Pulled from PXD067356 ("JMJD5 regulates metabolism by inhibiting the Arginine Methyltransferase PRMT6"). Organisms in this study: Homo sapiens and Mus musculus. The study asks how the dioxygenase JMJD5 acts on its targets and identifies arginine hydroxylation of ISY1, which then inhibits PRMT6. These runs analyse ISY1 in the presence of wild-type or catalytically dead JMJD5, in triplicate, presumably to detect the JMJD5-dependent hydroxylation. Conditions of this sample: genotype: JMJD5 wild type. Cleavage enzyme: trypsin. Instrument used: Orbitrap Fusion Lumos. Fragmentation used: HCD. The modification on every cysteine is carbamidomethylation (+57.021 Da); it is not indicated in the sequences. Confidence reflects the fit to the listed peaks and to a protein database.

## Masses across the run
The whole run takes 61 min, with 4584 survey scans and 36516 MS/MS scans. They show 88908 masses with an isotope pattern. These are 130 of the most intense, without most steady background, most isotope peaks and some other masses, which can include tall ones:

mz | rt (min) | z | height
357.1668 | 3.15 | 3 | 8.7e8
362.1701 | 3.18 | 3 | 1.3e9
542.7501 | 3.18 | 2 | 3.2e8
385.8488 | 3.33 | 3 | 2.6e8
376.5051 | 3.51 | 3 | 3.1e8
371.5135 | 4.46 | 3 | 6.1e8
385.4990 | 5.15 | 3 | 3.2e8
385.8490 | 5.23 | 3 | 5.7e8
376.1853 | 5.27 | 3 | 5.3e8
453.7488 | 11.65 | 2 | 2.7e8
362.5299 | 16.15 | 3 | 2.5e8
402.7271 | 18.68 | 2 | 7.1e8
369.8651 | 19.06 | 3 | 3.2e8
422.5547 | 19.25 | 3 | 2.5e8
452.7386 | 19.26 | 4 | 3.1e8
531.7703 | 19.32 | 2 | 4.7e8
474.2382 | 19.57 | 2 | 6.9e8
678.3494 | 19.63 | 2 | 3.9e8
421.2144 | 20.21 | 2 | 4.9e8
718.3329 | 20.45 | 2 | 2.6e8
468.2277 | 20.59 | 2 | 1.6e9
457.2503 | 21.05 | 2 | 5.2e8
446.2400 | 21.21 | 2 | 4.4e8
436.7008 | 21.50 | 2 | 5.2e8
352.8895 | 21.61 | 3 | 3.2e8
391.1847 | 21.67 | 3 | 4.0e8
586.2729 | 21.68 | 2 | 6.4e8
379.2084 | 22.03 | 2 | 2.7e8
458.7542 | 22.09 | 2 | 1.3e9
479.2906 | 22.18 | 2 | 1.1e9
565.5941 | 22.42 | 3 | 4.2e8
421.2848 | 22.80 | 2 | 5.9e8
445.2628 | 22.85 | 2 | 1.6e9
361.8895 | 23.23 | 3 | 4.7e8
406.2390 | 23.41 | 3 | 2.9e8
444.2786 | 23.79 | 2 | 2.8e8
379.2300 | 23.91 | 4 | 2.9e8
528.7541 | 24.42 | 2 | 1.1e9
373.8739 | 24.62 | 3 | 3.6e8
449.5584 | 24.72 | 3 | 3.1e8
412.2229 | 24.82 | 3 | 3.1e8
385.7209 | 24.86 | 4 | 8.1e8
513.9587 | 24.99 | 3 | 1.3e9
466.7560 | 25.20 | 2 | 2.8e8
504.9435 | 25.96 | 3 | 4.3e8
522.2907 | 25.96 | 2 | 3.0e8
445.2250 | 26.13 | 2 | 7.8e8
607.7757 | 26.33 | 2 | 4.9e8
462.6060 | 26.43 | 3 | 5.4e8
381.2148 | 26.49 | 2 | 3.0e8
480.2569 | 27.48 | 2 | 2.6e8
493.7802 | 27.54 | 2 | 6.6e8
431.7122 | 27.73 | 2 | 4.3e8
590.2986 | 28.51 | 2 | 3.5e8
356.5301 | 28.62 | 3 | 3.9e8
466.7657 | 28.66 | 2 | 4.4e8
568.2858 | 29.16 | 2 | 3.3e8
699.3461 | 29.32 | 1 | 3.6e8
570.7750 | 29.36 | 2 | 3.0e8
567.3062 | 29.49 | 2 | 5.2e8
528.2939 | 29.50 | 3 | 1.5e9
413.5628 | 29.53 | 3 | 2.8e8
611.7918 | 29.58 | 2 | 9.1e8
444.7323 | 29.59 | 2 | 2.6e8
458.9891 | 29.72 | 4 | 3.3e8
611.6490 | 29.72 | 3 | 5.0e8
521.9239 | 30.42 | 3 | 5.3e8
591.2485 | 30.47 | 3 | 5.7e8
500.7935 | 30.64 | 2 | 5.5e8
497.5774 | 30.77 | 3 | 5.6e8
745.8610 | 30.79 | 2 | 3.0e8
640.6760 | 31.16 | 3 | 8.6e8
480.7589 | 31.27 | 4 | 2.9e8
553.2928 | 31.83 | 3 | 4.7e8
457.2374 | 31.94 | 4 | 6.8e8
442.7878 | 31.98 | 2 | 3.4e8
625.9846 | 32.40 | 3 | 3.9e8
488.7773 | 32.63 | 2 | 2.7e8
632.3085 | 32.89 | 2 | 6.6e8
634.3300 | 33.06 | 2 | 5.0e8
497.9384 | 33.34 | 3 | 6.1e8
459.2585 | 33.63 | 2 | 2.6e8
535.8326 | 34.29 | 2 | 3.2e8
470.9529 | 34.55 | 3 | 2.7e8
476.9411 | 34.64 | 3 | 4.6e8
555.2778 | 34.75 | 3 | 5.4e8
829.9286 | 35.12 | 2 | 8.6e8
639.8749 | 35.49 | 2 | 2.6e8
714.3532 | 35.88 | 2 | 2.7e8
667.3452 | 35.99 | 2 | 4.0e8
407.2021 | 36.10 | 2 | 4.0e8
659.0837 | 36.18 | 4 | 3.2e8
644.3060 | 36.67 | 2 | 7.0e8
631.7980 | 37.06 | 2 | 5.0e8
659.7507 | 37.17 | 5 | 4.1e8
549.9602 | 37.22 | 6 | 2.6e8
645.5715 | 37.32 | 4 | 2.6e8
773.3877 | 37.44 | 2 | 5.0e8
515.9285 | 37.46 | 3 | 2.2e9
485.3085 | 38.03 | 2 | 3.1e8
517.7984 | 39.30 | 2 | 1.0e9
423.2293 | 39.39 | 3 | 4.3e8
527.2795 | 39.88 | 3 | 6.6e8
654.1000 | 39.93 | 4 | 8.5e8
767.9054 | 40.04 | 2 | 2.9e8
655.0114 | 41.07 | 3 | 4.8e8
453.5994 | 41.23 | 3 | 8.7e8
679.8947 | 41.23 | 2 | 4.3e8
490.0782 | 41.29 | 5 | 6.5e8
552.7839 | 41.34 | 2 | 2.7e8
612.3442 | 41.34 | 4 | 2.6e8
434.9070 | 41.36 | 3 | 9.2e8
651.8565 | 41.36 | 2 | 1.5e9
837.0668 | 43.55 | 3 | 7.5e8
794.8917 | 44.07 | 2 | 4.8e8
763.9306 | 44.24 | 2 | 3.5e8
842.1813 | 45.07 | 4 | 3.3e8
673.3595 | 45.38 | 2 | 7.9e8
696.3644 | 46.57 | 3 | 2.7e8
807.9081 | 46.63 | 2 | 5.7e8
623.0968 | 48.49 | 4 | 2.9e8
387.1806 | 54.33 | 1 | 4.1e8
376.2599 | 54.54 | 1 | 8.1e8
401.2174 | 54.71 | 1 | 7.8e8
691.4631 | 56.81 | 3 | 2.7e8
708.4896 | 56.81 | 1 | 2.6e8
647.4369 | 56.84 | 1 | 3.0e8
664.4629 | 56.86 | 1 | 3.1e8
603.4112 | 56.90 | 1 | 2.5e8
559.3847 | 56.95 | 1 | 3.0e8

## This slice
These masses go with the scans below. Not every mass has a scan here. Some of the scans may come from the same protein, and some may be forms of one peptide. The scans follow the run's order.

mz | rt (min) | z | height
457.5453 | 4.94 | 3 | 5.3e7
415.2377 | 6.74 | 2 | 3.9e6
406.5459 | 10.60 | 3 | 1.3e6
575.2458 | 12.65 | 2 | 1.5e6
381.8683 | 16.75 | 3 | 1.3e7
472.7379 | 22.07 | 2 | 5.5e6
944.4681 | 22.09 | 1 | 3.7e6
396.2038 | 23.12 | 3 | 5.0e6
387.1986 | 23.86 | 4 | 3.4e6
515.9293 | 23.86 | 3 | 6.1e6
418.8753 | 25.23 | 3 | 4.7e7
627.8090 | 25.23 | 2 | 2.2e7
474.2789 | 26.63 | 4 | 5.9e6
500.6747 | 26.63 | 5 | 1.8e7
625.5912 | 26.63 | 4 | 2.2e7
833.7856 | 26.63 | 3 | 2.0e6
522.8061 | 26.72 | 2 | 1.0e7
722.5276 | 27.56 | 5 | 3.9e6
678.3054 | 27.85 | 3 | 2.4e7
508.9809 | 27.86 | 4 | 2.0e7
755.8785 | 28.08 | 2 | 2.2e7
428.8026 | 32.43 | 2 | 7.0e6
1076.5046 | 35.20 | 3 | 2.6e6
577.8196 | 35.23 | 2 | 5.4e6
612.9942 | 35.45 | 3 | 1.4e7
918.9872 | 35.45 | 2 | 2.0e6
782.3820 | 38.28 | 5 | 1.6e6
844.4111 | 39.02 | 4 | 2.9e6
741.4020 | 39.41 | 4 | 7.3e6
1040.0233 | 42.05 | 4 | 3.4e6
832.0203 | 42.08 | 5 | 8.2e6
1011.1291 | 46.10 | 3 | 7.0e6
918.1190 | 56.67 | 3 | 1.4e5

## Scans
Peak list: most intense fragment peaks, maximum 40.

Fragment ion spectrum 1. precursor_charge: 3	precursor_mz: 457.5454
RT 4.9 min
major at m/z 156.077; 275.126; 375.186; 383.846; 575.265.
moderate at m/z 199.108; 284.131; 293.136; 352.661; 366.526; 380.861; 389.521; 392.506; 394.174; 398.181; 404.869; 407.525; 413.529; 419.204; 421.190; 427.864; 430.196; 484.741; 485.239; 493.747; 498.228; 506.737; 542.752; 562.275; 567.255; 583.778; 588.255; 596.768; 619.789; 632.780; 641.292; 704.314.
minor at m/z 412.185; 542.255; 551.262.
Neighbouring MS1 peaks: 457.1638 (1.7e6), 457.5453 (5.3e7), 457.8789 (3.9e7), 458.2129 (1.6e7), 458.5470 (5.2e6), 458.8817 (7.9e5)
Suggested sequence: unassigned

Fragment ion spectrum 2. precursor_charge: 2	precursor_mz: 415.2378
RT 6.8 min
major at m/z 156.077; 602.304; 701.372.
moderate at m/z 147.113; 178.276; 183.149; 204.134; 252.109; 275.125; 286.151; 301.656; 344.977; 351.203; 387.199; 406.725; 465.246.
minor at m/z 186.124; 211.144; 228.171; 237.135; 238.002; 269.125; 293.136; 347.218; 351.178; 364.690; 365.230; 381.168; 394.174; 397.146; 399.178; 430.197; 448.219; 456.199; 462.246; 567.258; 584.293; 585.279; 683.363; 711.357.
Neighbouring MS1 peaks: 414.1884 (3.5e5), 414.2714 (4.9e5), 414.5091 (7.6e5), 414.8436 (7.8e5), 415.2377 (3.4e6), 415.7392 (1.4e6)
Suggested sequence: KVHNFGK, probability 99%
Source protein: Pleckstrin homology domain-containing family A member 5 (PLEKHA5, Q9HAU0)
Assignments: 147.113 is y1 +K | 204.134 is y2 +G | 351.203 is y3 +F | 465.246 is y4 +N | 602.304 is y5 +H | 301.656 is y5++ | 701.372 is y6 +V | 228.171 is b2 +KV | 365.230 is b3 +H | 683.363 is b6 +NFG | 186.124 is y2-H2O | 448.219 is y4-NH3 | 585.279 is y5-NH3 | 211.144 is b2-NH3 | 347.218 is b3-H2O | 462.246 is b4-NH3 | 406.725 is prec-NH3++ | 237.135 is internal VH | 252.109 is internal HN | 351.178 is internal VHN | 399.178 is internal HNF | 456.199 is internal HNFG

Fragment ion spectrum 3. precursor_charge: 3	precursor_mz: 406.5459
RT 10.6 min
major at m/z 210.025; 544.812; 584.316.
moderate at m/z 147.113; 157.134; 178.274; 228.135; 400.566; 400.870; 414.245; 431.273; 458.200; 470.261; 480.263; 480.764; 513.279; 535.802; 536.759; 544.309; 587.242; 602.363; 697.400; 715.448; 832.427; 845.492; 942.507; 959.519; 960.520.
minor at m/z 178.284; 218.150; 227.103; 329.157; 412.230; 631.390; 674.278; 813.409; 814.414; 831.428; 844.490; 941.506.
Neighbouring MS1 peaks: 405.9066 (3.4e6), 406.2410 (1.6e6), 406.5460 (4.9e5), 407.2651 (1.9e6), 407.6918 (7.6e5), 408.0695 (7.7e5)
Suggested sequence: (+43.01)-EREESLRQK, probability 50%
Source protein: NF-kappa-B-activating protein (NKAP, Q8N5F7), if the peptide is right
Assignments: 147.113 is y1 +K | 431.273 is y3 +RQ | 631.390 is y5 +SL | 329.157 is b2 +(+43.01)-ER | 458.200 is b3 +E | 587.242 is b4 +E | 674.278 is b5 +S | 414.245 is y3-NH3 | 400.870 is prec-NH3+++

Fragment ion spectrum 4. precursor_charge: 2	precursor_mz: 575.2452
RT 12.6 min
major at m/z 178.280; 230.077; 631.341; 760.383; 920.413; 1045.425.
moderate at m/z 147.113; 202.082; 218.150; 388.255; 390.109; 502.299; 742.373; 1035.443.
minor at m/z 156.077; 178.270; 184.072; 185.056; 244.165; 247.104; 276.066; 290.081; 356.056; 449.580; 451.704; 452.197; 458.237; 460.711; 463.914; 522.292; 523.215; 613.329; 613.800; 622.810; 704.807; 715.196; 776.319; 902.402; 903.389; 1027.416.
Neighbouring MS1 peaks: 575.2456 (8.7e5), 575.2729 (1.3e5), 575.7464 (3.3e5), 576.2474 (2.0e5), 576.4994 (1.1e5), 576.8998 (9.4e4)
Suggested sequence: NDCEENGLAK, probability 99%
Source protein: 17S U2 SnRNP complex component HTATSF1 (HTATSF1, O43719)
Assignments: 147.113 is y1 +K | 218.150 is y2 +A | 388.255 is y4 +GL | 502.299 is y5 +N | 631.341 is y6 +E | 760.383 is y7 +E | 920.413 is y8 +C | 460.711 is y8++ | 1035.443 is y9 +D | 230.077 is b2 +ND | 390.109 is b3 +C | 613.329 is y6-H2O | 742.373 is y7-H2O | 902.402 is y8-H2O | 903.389 is y8-NH3 | 451.704 is y8-H2O++ | 452.197 is y8-NH3++ | 202.082 is a2 | 276.066 is internal DC | 290.081 is internal CE

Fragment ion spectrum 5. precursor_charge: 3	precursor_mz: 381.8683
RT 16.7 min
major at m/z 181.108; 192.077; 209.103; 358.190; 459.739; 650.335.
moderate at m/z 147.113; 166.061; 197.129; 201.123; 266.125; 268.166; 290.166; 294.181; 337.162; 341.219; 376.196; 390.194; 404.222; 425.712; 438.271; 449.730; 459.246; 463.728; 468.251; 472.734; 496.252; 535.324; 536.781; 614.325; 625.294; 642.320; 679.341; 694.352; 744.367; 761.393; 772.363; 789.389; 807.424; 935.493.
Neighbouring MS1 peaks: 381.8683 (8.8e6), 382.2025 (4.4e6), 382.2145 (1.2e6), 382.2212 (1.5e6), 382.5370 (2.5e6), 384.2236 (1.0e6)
Suggested sequence: AHQIDREFK, probability 99%
Source protein: Acyl-CoA dehydrogenase family member 11 (ACAD11, Q709F0)
Assignments: 147.113 is y1 +K | 294.181 is y2 +F | 290.166 is y4++ +RE | 694.352 is y5 +D | 404.222 is y6++ +I | 935.493 is y7 +Q | 468.251 is y7++ | 536.781 is y8++ +H | 358.190 is y8+++ | 209.103 is b2 +AH | 337.162 is b3 +Q | 425.712 is b7++ | 459.246 is y7-H2O++ | 459.739 is y7-NH3++ | 181.108 is a2 | 376.196 is prec-NH3+++ | 266.125 is internal HQ

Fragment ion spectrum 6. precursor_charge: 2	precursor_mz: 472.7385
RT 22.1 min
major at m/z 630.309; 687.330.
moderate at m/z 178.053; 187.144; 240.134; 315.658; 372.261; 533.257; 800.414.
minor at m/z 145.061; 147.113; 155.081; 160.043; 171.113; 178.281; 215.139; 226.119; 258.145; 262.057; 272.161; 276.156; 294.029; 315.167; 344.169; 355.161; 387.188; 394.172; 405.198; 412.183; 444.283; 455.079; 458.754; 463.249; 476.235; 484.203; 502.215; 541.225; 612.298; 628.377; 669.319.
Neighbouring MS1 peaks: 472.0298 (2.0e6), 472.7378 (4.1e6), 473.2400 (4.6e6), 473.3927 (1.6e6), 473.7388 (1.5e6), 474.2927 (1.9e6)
Suggested sequence: (+43.01)-TLGPGAEEK, probability 90%
Source protein: Pleckstrin homology domain-containing family A member 5 (PLEKHA5, Q9HAU0)
Assignments: 147.113 is y1 +K | 276.156 is y2 +E | 405.198 is y3 +E | 476.235 is y4 +A | 533.257 is y5 +G | 630.309 is y6 +P | 315.658 is y6++ | 687.330 is y7 +G | 344.169 is y7++ | 800.414 is y8 +L | 145.061 is b1 +(+43.01)-T | 258.145 is b2 +L | 315.167 is b3 +G | 669.319 is b7 | 387.188 is y3-H2O | 612.298 is y6-H2O | 240.134 is b2-H2O | 155.081 is internal GP | 171.113 is internal LG | 226.119 is internal PGA | 355.161 is internal PGAE | 484.203 is internal PGAEE

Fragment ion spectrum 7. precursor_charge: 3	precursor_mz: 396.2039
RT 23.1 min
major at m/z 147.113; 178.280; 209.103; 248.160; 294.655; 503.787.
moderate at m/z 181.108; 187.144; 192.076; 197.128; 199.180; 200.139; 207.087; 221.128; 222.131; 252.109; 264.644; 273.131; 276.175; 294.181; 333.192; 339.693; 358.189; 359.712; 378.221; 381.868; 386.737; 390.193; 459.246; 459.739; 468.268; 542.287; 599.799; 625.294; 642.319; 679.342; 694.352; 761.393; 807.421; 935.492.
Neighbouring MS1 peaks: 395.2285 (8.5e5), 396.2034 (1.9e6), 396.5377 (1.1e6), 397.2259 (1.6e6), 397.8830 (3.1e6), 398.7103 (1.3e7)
Relative to scan 5, the neutral mass is about 43.01 Da heavier. Recurring here: that scan's y1, y2, y5, y7 and y8+++. Moved by the same mass: scan 5's b2 to 252.109.
Suggested sequence: (+43.01)-AHQIDREFK, probability 80%
Source protein: Acyl-CoA dehydrogenase family member 11 (ACAD11, Q709F0), if the peptide is right
Assignments: 147.113 is y1 +K | 294.181 is y2 +F | 694.352 is y5 +DRE | 935.492 is y7 +QI | 358.189 is y8+++ +H | 252.109 is b2 +(+43.01)-AH | 459.246 is y7-H2O++ | 459.739 is y7-NH3++

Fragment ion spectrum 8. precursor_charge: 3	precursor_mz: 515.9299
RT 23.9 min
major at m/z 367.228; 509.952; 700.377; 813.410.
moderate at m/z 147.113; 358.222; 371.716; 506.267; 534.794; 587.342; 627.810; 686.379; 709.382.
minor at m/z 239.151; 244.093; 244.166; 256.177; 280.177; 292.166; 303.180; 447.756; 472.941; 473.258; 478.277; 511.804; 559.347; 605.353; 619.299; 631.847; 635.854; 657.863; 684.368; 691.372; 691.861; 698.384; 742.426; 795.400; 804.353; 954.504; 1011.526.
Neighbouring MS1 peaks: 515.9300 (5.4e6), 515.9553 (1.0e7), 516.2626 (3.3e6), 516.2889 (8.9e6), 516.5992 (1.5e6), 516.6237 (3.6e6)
Suggested sequence: YKNEGPDYRLYK, probability 99%
Source protein: Pleckstrin homology domain-containing family A member 5 (PLEKHA5, Q9HAU0)
Assignments: 147.113 is y1 +K | 742.426 is y5 | 371.716 is y5++ | 954.504 is y7 +PD | 1011.526 is y8 +G | 506.267 is y8++ | 627.810 is y10++ +NE | 691.861 is y11++ +K | 292.166 is b2 +YK | 804.353 is b7 | 619.299 is y10-NH3++

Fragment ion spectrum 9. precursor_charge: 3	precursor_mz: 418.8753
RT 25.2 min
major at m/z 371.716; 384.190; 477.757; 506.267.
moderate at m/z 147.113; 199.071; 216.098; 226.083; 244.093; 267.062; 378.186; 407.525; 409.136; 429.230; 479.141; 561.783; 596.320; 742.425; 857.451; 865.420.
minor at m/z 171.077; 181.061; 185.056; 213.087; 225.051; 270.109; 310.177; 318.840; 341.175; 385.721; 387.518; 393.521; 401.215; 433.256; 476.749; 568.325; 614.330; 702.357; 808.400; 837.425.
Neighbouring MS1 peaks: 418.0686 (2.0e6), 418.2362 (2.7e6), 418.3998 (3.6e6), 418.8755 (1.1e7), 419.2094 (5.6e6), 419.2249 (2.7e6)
Compared with scan 8, the neutral mass is about 291.16 Da lighter. Recurring here: that scan's y1, y5, y5++ and y8++.
Suggested sequence: NEGPDYRLYK, probability 99%
Source protein: Pleckstrin homology domain-containing family A member 5 (PLEKHA5, Q9HAU0)
Assignments: 147.113 is y1 +K | 310.177 is y2 +Y | 742.425 is y5 +YRL | 371.716 is y5++ | 857.451 is y6 +D | 429.230 is y6++ | 477.757 is y7++ +P | 318.840 is y7+++ | 506.267 is y8++ +G | 244.093 is b2 +NE | 561.783 is y9-H2O++ | 226.083 is b2-H2O | 216.098 is a2 | 213.087 is internal PD | 270.109 is internal GPD | 433.256 is internal YRL | 596.320 is internal YRLY | 808.400 is internal PDYRLY

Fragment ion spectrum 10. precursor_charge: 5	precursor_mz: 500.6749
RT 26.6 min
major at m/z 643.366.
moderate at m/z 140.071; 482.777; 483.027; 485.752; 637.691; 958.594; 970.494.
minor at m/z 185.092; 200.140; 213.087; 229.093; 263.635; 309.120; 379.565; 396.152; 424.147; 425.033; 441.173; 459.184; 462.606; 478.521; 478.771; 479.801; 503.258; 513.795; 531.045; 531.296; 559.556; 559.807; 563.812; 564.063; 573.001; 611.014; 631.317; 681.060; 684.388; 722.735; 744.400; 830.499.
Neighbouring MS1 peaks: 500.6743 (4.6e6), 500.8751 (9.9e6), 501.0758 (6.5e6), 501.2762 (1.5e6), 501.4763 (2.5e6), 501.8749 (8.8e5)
Suggested sequence: ETNNIPNHRVLIKPEIQNNQK, probability 90%
Source protein: Pleckstrin homology domain-containing family A member 5 (PLEKHA5, Q9HAU0)
Assignments: 503.258 is y4 | 631.317 is y5 +Q | 744.400 is y6 +I | 970.494 is y8 +PE | 485.752 is y8++ | 573.001 is y14+++ | 611.014 is y15+++ +N | 643.366 is y16+++ +P | 681.060 is y17+++ +I | 459.184 is b4 | 213.087 is b2-H2O | 441.173 is b4-H2O | 229.093 is internal NN

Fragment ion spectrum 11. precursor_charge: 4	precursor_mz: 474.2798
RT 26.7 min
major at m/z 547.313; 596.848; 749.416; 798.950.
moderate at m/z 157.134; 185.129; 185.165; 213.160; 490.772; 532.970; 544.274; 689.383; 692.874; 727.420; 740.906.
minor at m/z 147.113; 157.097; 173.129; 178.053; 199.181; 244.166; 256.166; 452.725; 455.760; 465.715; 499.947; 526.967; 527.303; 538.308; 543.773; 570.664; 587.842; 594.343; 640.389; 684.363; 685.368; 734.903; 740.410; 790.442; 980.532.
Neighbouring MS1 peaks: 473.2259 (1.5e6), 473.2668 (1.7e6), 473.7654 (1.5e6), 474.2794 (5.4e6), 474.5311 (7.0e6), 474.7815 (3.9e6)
Suggested sequence: IAIVLGRTQNTSLSRHK, probability 99%
Source protein: Acyl-CoA dehydrogenase family member 11 (ACAD11, Q709F0)
Assignments: 147.113 is y1 +K | 527.303 is y4 +SRH | 640.389 is y5 +L | 727.420 is y6 +S | 692.874 is y12++ | 749.416 is y13++ +L | 499.947 is y13+++ | 798.950 is y14++ +V | 532.970 is y14+++ | 570.664 is y15+++ +I | 594.343 is y16+++ +A | 185.129 is b2 +IA | 684.363 is y12-NH3++ | 740.410 is y13-H2O++ | 740.906 is y13-NH3++ | 790.442 is y14-NH3++ | 157.134 is a2 | 185.165 is internal IV-CO | 213.160 is internal IV

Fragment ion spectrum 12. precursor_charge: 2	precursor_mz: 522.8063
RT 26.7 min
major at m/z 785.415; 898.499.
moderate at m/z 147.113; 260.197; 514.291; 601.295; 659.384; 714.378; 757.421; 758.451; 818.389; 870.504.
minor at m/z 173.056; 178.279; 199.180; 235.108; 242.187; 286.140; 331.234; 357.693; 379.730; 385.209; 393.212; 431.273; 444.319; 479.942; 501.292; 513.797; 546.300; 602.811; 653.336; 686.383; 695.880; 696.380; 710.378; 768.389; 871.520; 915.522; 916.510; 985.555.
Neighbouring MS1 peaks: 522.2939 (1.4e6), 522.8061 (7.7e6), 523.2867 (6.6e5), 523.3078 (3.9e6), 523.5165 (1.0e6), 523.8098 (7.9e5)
Suggested sequence: RESVELALK, probability 99%
Source protein: 17S U2 SnRNP complex component HTATSF1 (HTATSF1, O43719)
Assignments: 147.113 is y1 +K | 260.197 is y2 +L | 331.234 is y3 +A | 444.319 is y4 +L | 601.295 is b5 | 714.378 is b6 +L | 357.693 is b6++ | 785.415 is b7 +A | 393.212 is b7++ | 898.499 is b8 +L | 242.187 is y2-H2O | 768.389 is b7-NH3 | 686.383 is a6 | 757.421 is a7 | 870.504 is a8 | 513.797 is prec-H2O++ | 514.291 is prec-NH3++

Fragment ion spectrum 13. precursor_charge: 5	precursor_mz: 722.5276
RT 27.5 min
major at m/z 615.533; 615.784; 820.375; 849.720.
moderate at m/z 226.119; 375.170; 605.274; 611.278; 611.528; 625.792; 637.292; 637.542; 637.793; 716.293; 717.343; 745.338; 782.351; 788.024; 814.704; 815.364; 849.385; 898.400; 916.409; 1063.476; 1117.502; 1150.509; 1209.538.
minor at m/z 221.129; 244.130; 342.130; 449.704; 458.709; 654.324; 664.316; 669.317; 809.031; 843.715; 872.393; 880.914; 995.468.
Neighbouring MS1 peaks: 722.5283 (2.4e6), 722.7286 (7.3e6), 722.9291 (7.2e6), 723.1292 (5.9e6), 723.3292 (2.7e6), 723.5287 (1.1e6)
Suggested sequence: DKMPEDVTFSPQDETQTANHKPEEHPEENTK, probability 90%
Source protein: Pleckstrin homology domain-containing family A member 5 (PLEKHA5, Q9HAU0)
Assignments: 717.343 is y6 | 1209.538 is y10 | 605.274 is y10++ | 669.317 is y11++ +K | 880.914 is y15++ | 995.468 is y17++ +TQ | 1117.502 is y19++ +DE | 745.338 is y19+++ | 788.024 is y20+++ +Q | 820.375 is y21+++ +P | 849.385 is y22+++ +S | 244.130 is b2 +DK | 375.170 is b3 +M | 716.293 is b6 +PED | 815.364 is b7 +V | 916.409 is b8 +T | 458.709 is b8++ | 1063.476 is b9 +F | 1150.509 is b10 +S | 872.393 is y15-NH3++ | 226.119 is b2-H2O | 449.704 is b8-H2O++ | 342.130 is internal PED | 849.720 is y22+++ 13C

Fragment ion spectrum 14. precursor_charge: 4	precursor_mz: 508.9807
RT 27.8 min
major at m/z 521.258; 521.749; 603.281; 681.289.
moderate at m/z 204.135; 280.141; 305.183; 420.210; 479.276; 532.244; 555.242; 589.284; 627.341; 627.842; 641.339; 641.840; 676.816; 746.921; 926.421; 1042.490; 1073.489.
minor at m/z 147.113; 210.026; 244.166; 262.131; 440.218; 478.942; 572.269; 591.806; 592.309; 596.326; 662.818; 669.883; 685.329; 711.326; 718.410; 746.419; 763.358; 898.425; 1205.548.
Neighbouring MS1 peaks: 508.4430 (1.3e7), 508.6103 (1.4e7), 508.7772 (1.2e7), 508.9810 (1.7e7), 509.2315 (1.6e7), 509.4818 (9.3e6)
Suggested sequence: AAHPNMRTYYFCTDTGK, probability 99%
Source protein: Pleckstrin homology domain-containing family A member 5 (PLEKHA5, Q9HAU0)
Assignments: 147.113 is y1 +K | 204.135 is y2 +G | 305.183 is y3 +T | 420.210 is y4 +D | 521.258 is y5 +T | 681.289 is y6 +C | 280.141 is b3 +AAH | 440.218 is b8++ | 1042.490 is b9 +Y | 521.749 is b9++ | 1205.548 is b10 +Y | 603.281 is b10++ | 676.816 is b11++ +F | 262.131 is b3-H2O | 763.358 is internal PNMRTY

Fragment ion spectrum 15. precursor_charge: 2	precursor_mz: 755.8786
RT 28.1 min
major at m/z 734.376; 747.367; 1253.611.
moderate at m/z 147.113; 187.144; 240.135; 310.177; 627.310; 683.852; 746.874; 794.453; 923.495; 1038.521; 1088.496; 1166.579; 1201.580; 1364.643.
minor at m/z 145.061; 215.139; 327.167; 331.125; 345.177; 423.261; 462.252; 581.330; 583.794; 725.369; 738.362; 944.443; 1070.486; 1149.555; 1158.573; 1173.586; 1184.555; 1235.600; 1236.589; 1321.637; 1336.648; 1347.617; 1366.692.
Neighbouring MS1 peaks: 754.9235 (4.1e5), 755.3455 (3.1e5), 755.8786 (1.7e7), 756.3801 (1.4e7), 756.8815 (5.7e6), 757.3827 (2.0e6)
Suggested sequence: (+43.01)-TLSQDEGRGTLYK, probability 80%
Source protein: Pleckstrin homology domain-containing family A member 5 (PLEKHA5, Q9HAU0), if the peptide is right
Assignments: 147.113 is y1 +K | 310.177 is y2 +Y | 423.261 is y3 +L | 581.330 is y5 +GT | 794.453 is y7 +GR | 923.495 is y8 +E | 462.252 is y8++ | 1038.521 is y9 +D | 1166.579 is y10 +Q | 583.794 is y10++ | 1253.611 is y11 +S | 627.310 is y11++ | 1366.692 is y12 +L | 683.852 is y12++ | 145.061 is b1 +(+43.01)-T | 345.177 is b3 +LS | 1088.496 is b10 | 1201.580 is b11 +L | 1364.643 is b12 +Y | 1149.555 is y10-NH3 | 1235.600 is y11-H2O | 1236.589 is y11-NH3 | 240.135 is b2-H2O | 327.167 is b3-H2O | 1070.486 is b10-H2O | 1184.555 is b11-NH3 | 1347.617 is b12-NH3 | 1173.586 is a11 | 1336.648 is a12 | 746.874 is prec-H2O++ | 747.367 is prec-NH3++ | 187.144 is internal TL-CO | 215.139 is internal TL | 331.125 is internal SQD

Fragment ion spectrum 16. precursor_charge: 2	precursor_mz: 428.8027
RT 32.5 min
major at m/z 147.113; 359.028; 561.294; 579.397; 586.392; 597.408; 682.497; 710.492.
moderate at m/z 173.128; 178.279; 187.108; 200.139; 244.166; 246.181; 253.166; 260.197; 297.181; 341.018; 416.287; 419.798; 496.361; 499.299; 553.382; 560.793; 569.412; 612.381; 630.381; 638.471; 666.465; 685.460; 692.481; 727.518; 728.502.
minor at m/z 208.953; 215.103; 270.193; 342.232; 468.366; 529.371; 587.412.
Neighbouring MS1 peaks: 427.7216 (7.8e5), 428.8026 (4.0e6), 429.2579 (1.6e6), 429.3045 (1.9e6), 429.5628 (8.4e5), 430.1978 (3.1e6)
Suggested sequence: IRLLTLK, probability 85%
Source protein: Acyl-CoA dehydrogenase family member 11 (ACAD11, Q709F0)
Assignments: 147.113 is y1 +K | 260.197 is y2 +L | 587.412 is y5 +LLT | 270.193 is b2 +IR | 496.361 is b4 +LL | 597.408 is b5 +T | 710.492 is b6 +L | 253.166 is b2-NH3 | 579.397 is b5-H2O | 692.481 is b6-H2O | 468.366 is a4 | 569.412 is a5 | 682.497 is a6 | 419.798 is prec-H2O++

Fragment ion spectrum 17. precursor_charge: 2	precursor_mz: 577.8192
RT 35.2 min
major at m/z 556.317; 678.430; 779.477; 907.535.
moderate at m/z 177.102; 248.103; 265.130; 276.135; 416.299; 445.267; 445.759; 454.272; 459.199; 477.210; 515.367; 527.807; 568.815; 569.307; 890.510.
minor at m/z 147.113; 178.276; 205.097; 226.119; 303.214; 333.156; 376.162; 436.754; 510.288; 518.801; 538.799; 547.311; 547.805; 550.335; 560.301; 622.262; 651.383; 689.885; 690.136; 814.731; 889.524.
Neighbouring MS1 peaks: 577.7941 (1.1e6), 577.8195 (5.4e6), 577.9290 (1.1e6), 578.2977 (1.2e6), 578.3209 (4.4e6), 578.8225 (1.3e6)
Suggested sequence: (+43.01)-GFQTYVLRK, probability 90%
Source protein: Acyl-CoA dehydrogenase family member 11 (ACAD11, Q709F0)
Assignments: 147.113 is y1 +K | 303.214 is y2 +R | 416.299 is y3 +L | 515.367 is y4 +V | 678.430 is y5 +Y | 779.477 is y6 +T | 907.535 is y7 +Q | 454.272 is y7++ | 527.807 is y8++ +F | 248.103 is b2 +(+43.01)-GF | 376.162 is b3 +Q | 477.210 is b4 +T | 889.524 is y7-H2O | 890.510 is y7-NH3 | 445.267 is y7-H2O++ | 445.759 is y7-NH3++ | 518.801 is y8-H2O++ | 459.199 is b4-H2O | 622.262 is b5-H2O | 568.815 is prec-H2O++ | 569.307 is prec-NH3++ | 276.135 is internal FQ

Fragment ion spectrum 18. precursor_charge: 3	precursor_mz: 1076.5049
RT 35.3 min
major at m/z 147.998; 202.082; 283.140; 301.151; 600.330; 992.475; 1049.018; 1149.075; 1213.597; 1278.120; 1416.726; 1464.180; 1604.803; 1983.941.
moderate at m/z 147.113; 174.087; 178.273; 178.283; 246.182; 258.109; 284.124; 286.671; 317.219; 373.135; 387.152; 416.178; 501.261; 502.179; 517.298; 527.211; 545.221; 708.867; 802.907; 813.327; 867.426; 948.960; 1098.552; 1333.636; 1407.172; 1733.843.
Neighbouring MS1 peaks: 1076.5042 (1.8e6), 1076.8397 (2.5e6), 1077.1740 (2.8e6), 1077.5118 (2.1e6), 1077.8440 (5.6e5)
Suggested sequence: NSVDEQEETVISYESTPEVSRGNQTMAVK, probability 99%
Source protein: Pleckstrin homology domain-containing family A member 5 (PLEKHA5, Q9HAU0)
Assignments: 147.113 is y1 +K | 246.182 is y2 +V | 317.219 is y3 +A | 1416.726 is y13 | 708.867 is y13++ | 1604.803 is y15 +ST | 802.907 is y15++ | 1733.843 is y16 +E | 867.426 is y16++ | 948.960 is y17++ +Y | 1983.941 is y18 +S | 992.475 is y18++ | 1049.018 is y19++ +I | 1098.552 is y20++ +V | 1149.075 is y21++ +T | 1213.597 is y22++ +E | 1278.120 is y23++ +E | 1464.180 is y26++ +DEQ | 202.082 is b2 +NS | 301.151 is b3 +V | 416.178 is b4 +D | 545.221 is b5 +E | 1333.636 is y24-NH3++ | 283.140 is b3-H2O | 284.124 is b3-NH3 | 527.211 is b5-H2O | 174.087 is a2 | 258.109 is internal EQ | 373.135 is internal DEQ | 387.152 is internal EQE | 502.179 is internal DEQE

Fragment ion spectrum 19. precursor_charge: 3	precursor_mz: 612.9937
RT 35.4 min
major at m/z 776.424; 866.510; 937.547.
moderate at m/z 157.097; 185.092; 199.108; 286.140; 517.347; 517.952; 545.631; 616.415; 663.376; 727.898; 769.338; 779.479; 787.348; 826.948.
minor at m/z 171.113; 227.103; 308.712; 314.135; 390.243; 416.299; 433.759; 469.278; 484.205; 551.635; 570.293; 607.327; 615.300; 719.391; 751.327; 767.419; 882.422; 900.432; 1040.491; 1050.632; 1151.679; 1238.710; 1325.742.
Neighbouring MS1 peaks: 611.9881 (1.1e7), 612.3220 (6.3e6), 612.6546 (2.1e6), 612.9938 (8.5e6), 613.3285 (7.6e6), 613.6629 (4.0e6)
Suggested sequence: SPTPESSTIASYVTLRK, probability 99%
Source protein: Pleckstrin homology domain-containing family A member 5 (PLEKHA5, Q9HAU0)
Assignments: 416.299 is y3 +LRK | 517.347 is y4 +T | 616.415 is y5 +V | 308.712 is y5++ | 779.479 is y6 +Y | 390.243 is y6++ | 866.510 is y7 +S | 433.759 is y7++ | 937.547 is y8 +A | 469.278 is y8++ | 1050.632 is y9 +I | 1151.679 is y10 +T | 1238.710 is y11 +S | 1325.742 is y12 +S | 663.376 is y12++ | 727.898 is y13++ +E | 776.424 is y14++ +P | 517.952 is y14+++ | 826.948 is y15++ +T | 551.635 is y15+++ | 185.092 is b2 +SP | 286.140 is b3 +T | 787.348 is b8 | 900.432 is b9 +I | 719.391 is y13-NH3++ | 767.419 is y14-H2O++ | 769.338 is b8-H2O | 882.422 is b9-H2O | 1040.491 is b11-H2O | 157.097 is a2 | 171.113 is internal PT-CO | 199.108 is internal PT | 227.103 is internal PE | 314.135 is internal PES | 615.300 is internal PESSTI

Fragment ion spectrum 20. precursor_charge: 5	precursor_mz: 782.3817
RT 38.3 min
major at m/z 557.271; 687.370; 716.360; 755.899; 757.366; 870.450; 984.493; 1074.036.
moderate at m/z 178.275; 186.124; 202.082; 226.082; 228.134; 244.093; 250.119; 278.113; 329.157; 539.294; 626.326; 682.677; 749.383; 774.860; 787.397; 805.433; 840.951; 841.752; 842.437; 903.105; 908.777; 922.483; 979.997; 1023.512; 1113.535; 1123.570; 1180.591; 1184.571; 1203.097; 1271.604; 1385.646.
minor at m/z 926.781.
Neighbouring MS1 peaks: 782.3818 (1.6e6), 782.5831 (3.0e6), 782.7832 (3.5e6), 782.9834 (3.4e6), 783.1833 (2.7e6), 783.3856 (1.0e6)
Suggested sequence: (+43.01)-ERPISMINEASNYNVTSDYAVHPMSPVGRTSRASK, probability 90%
Source protein: Pleckstrin homology domain-containing family A member 5 (PLEKHA5, Q9HAU0)
Assignments: 687.370 is y13++ | 755.899 is y14++ +H | 805.433 is y15++ +V | 840.951 is y16++ +A | 922.483 is y17++ +Y | 979.997 is y18++ +D | 1023.512 is y19++ +S | 682.677 is y19+++ | 1074.036 is y20++ +T | 716.360 is y20+++ | 1123.570 is y21++ +V | 749.383 is y21+++ | 1180.591 is y22++ +N | 787.397 is y22+++ | 841.752 is y23+++ +Y | 908.777 is y25+++ +SN | 329.157 is b2 +(+43.01)-ER | 539.294 is b4 +PI | 626.326 is b5 +S | 757.366 is b6 +M | 870.450 is b7 +I | 984.493 is b8 +N | 1113.535 is b9 +E | 557.271 is b9++ | 1184.571 is b10 +A | 1271.604 is b11 +S | 1385.646 is b12 +N | 774.860 is b13++ +Y | 202.082 is internal SN | 226.082 is internal NE-H2O | 228.134 is internal IN | 244.093 is internal NE | 250.119 is internal NY-CO | 278.113 is internal NY

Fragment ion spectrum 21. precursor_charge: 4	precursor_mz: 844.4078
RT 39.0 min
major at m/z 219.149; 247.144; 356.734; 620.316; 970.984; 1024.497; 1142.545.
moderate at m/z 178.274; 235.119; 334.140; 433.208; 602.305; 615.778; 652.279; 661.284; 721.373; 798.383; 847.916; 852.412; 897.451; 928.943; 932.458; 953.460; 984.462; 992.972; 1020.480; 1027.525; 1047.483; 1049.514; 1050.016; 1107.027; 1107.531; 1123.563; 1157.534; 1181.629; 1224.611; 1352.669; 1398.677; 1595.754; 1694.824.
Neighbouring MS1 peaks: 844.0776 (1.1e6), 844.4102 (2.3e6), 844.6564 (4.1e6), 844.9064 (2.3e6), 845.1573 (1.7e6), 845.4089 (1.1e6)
Suggested sequence: HPVTGQPSQDNCIFVVNEQTVATMTSEEKK, probability 85%; or HPVTGQPSQDNCIFVVNEQTVATMSTEEKK, probability 15%
The order of two neighbouring residues is in doubt.
Source protein: Pleckstrin homology domain-containing family A member 5 (PLEKHA5, Q9HAU0)
Assignments, taking the likeliest candidate: 721.373 is y6 | 852.412 is y7 +M | 953.460 is y8 +T | 1024.497 is y9 +A | 1123.563 is y10 +V | 1224.611 is y11 +T | 1352.669 is y12 +Q | 1595.754 is y14 +NE | 798.383 is y14++ | 1694.824 is y15 +V | 847.916 is y15++ | 897.451 is y16++ +V | 970.984 is y17++ +F | 1027.525 is y18++ +I | 235.119 is b2 +HP | 620.316 is b6 | 932.458 is b9 +PSQ | 1047.483 is b10 +D | 661.284 is b12++ +NC | 602.305 is b6-H2O | 652.279 is b12-H2O++ | 219.149 is internal FV-CO | 247.144 is internal FV | 334.140 is internal TMT

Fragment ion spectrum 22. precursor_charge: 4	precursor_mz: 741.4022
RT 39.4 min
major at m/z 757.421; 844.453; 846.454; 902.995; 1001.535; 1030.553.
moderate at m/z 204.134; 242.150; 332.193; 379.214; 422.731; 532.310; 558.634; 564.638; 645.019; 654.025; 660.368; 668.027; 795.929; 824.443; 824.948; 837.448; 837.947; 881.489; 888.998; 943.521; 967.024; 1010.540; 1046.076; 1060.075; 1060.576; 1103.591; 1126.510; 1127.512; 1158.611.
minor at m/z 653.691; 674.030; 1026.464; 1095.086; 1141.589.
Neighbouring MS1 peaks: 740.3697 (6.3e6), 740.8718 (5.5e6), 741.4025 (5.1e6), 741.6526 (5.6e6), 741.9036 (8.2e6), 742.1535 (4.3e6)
Suggested sequence: unassigned

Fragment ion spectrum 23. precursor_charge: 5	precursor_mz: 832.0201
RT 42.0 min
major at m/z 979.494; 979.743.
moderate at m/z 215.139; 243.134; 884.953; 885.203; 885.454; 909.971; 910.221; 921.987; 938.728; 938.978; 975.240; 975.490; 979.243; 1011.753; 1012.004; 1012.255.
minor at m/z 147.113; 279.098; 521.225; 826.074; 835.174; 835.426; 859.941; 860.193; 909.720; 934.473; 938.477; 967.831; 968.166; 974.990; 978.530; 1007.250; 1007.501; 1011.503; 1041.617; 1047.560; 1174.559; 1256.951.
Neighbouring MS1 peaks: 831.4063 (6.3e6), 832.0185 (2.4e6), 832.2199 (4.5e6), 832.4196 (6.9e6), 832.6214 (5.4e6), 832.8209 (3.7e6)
Suggested sequence: LEYDVTVTRNQMQEQLDHLGEVQTESAGIQRAQIQK, probability 60%
Source protein: Pleckstrin homology domain-containing family A member 5 (PLEKHA5, Q9HAU0), if the peptide is right
Assignments: 147.113 is y1 +K | 1041.617 is y9 | 921.987 is y17++ | 978.530 is y18++ +L | 243.134 is b2 +LE | 521.225 is b4 +YD | 1256.951 is b33+++ | 215.139 is a2

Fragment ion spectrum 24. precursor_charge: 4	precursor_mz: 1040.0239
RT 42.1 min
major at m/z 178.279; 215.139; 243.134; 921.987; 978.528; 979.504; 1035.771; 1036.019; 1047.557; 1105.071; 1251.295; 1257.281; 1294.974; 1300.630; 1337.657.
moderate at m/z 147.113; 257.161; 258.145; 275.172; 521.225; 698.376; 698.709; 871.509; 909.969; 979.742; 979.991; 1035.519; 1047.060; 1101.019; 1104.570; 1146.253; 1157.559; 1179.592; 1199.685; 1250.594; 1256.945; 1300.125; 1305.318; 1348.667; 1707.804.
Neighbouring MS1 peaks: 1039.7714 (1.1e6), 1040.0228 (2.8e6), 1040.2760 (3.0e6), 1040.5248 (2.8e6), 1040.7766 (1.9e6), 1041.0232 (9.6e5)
Suggested sequence: LEYDVTVTRNQMQEQLDHLGEVQTESAGIQRAQIQK picked at isotope +1, probability 90%
Source protein: Pleckstrin homology domain-containing family A member 5 (PLEKHA5, Q9HAU0)
Assignments: 147.113 is y1 +K | 275.172 is y2 +Q | 871.509 is y7 | 1199.685 is y11 | 921.987 is y17++ | 978.528 is y18++ +L | 1047.060 is y19++ +H | 698.376 is y19+++ | 1104.570 is y20++ +D | 1179.592 is y31+++ | 1305.318 is y34+++ +YDV | 243.134 is b2 +LE | 521.225 is b4 +YD | 1707.804 is b14 | 1101.019 is b18++ | 1157.559 is b19++ +L | 1250.594 is b21++ +GE | 1300.125 is b22++ +V | 1256.945 is b33+++ | 257.161 is y2-H2O | 258.145 is y2-NH3 | 215.139 is a2 | 1035.519 is prec-NH3++++ | 698.709 is y19+++ 13C | 1035.771 is prec-NH3++++ 13C | 1036.019 is prec-NH3++++ 13C2 | 1047.557 is y19++ 13C | 1105.071 is y20++ 13C | 1257.281 is b33+++ 13C | 1300.630 is b22++ 13C

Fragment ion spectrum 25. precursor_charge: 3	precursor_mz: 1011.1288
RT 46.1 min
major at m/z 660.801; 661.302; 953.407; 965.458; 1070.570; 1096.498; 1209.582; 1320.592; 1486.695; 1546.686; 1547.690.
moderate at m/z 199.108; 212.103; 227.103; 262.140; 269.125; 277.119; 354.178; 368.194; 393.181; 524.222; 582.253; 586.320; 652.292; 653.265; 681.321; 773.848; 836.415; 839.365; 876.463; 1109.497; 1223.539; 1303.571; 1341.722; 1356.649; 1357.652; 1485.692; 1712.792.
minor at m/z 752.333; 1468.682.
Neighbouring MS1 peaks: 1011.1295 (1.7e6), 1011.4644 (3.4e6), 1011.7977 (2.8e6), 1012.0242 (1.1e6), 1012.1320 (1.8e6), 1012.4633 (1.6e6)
Suggested sequence: KTENISYEMLFEPEPNGVNSVEMMDK, probability 99%
Source protein: Pleckstrin homology domain-containing family A member 5 (PLEKHA5, Q9HAU0)
Assignments: 262.140 is y2 +DK | 393.181 is y3 +M | 524.222 is y4 +M | 653.265 is y5 +E | 752.333 is y6 +V | 839.365 is y7 +S | 953.407 is y8 +N | 1109.497 is y10 +GV | 1223.539 is y11 +N | 1320.592 is y12 +P | 660.801 is y12++ | 1546.686 is y14 +PE | 773.848 is y14++ | 586.320 is b5 | 836.415 is b7 +SY | 965.458 is b8 +E | 1096.498 is b9 +M | 1209.582 is b10 +L | 1356.649 is b11 +F | 1485.692 is b12 +E | 1303.571 is y12-NH3 | 652.292 is y12-NH3++ | 199.108 is internal EP-CO | 212.103 is internal PN | 227.103 is internal EP | 269.125 is internal PNG | 277.119 is internal FE | 368.194 is internal PNGV | 661.302 is y12++ 13C | 1357.652 is b11 13C | 1486.695 is b12 13C | 1547.690 is y14 13C

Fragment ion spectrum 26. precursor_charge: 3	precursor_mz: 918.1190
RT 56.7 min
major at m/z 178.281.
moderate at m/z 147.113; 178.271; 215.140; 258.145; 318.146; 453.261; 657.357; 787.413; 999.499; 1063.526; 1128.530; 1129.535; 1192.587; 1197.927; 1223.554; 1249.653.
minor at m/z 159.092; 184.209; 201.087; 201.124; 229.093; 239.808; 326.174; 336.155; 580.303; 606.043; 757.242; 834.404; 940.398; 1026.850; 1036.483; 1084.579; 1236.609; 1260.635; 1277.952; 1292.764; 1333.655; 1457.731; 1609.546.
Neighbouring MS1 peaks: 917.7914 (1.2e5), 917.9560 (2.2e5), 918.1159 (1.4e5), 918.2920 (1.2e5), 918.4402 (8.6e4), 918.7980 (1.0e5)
Suggested sequence: no confident match

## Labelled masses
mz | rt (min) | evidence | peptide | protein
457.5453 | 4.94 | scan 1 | unlabelled | -
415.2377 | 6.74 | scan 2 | KVHNFGK | PLEKHA5
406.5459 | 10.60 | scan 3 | (+43.01)-EREESLRQK (only a guess) | NKAP, if the peptide is right
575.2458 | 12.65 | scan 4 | NDCEENGLAK | HTATSF1
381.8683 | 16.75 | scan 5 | AHQIDREFK | ACAD11
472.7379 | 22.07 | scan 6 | (+43.01)-TLGPGAEEK | PLEKHA5
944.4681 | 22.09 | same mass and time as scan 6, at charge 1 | (+43.01)-TLGPGAEEK | PLEKHA5
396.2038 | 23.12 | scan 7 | (+43.01)-AHQIDREFK (uncertain) | ACAD11, if the peptide is right
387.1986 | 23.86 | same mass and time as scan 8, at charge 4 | YKNEGPDYRLYK | PLEKHA5
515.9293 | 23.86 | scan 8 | YKNEGPDYRLYK | PLEKHA5
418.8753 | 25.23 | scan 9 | NEGPDYRLYK | PLEKHA5
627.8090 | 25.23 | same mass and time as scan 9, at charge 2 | NEGPDYRLYK | PLEKHA5
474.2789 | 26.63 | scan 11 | IAIVLGRTQNTSLSRHK | ACAD11
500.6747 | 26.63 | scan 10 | ETNNIPNHRVLIKPEIQNNQK | PLEKHA5
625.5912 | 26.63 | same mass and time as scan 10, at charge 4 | ETNNIPNHRVLIKPEIQNNQK | PLEKHA5
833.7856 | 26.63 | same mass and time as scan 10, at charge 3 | ETNNIPNHRVLIKPEIQNNQK | PLEKHA5
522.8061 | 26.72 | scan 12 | RESVELALK | HTATSF1
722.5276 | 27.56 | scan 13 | DKMPEDVTFSPQDETQTANHKPEEHPEENTK | PLEKHA5
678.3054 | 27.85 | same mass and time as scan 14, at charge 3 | AAHPNMRTYYFCTDTGK | PLEKHA5
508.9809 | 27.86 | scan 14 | AAHPNMRTYYFCTDTGK | PLEKHA5
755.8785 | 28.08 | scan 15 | (+43.01)-TLSQDEGRGTLYK (uncertain) | PLEKHA5, if the peptide is right
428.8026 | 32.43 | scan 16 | IRLLTLK | ACAD11
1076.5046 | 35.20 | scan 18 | NSVDEQEETVISYESTPEVSRGNQTMAVK | PLEKHA5
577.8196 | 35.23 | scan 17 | (+43.01)-GFQTYVLRK | ACAD11
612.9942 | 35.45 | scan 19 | SPTPESSTIASYVTLRK | PLEKHA5
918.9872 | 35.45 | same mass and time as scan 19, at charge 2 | SPTPESSTIASYVTLRK | PLEKHA5
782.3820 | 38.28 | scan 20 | (+43.01)-ERPISMINEASNYNVTSDYAVHPMSPVGRTSRASK | PLEKHA5
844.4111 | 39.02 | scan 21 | HPVTGQPSQDNCIFVVNEQTVATMTSEEKK | PLEKHA5
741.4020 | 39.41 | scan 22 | unlabelled | -
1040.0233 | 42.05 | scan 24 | LEYDVTVTRNQMQEQLDHLGEVQTESAGIQRAQIQK picked at isotope +1 | PLEKHA5
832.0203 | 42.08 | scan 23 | LEYDVTVTRNQMQEQLDHLGEVQTESAGIQRAQIQK (uncertain) | PLEKHA5, if the peptide is right
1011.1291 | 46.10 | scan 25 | KTENISYEMLFEPEPNGVNSVEMMDK | PLEKHA5
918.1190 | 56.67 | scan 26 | unlabelled | -

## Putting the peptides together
- Scans 2, 6, 8, 9, 10, 13, 14, 18, 19, 20, 21, 24 and 25: 13 peptides of Pleckstrin homology domain-containing family A member 5 (PLEKHA5, Q9HAU0). These scans cover residues 86-157, 238-254, 289-309, 483-491, 725-760, 797-808, 855-871, 998-1023 and 1028-1087 of its 1116 residues. Scans 15 and 23 may belong here too.
- Scans 4 and 12: 2 peptides of 17S U2 SnRNP complex component HTATSF1 (HTATSF1, O43719). These scans cover residues 191-199 and 510-519 of its 755 residues.
- Scans 5, 11, 16 and 17: 4 peptides of Acyl-CoA dehydrogenase family member 11 (ACAD11, Q709F0). These scans cover residues 63-71, 81-89, 549-565 and 684-690 of its 780 residues. Scan 7 may belong here too.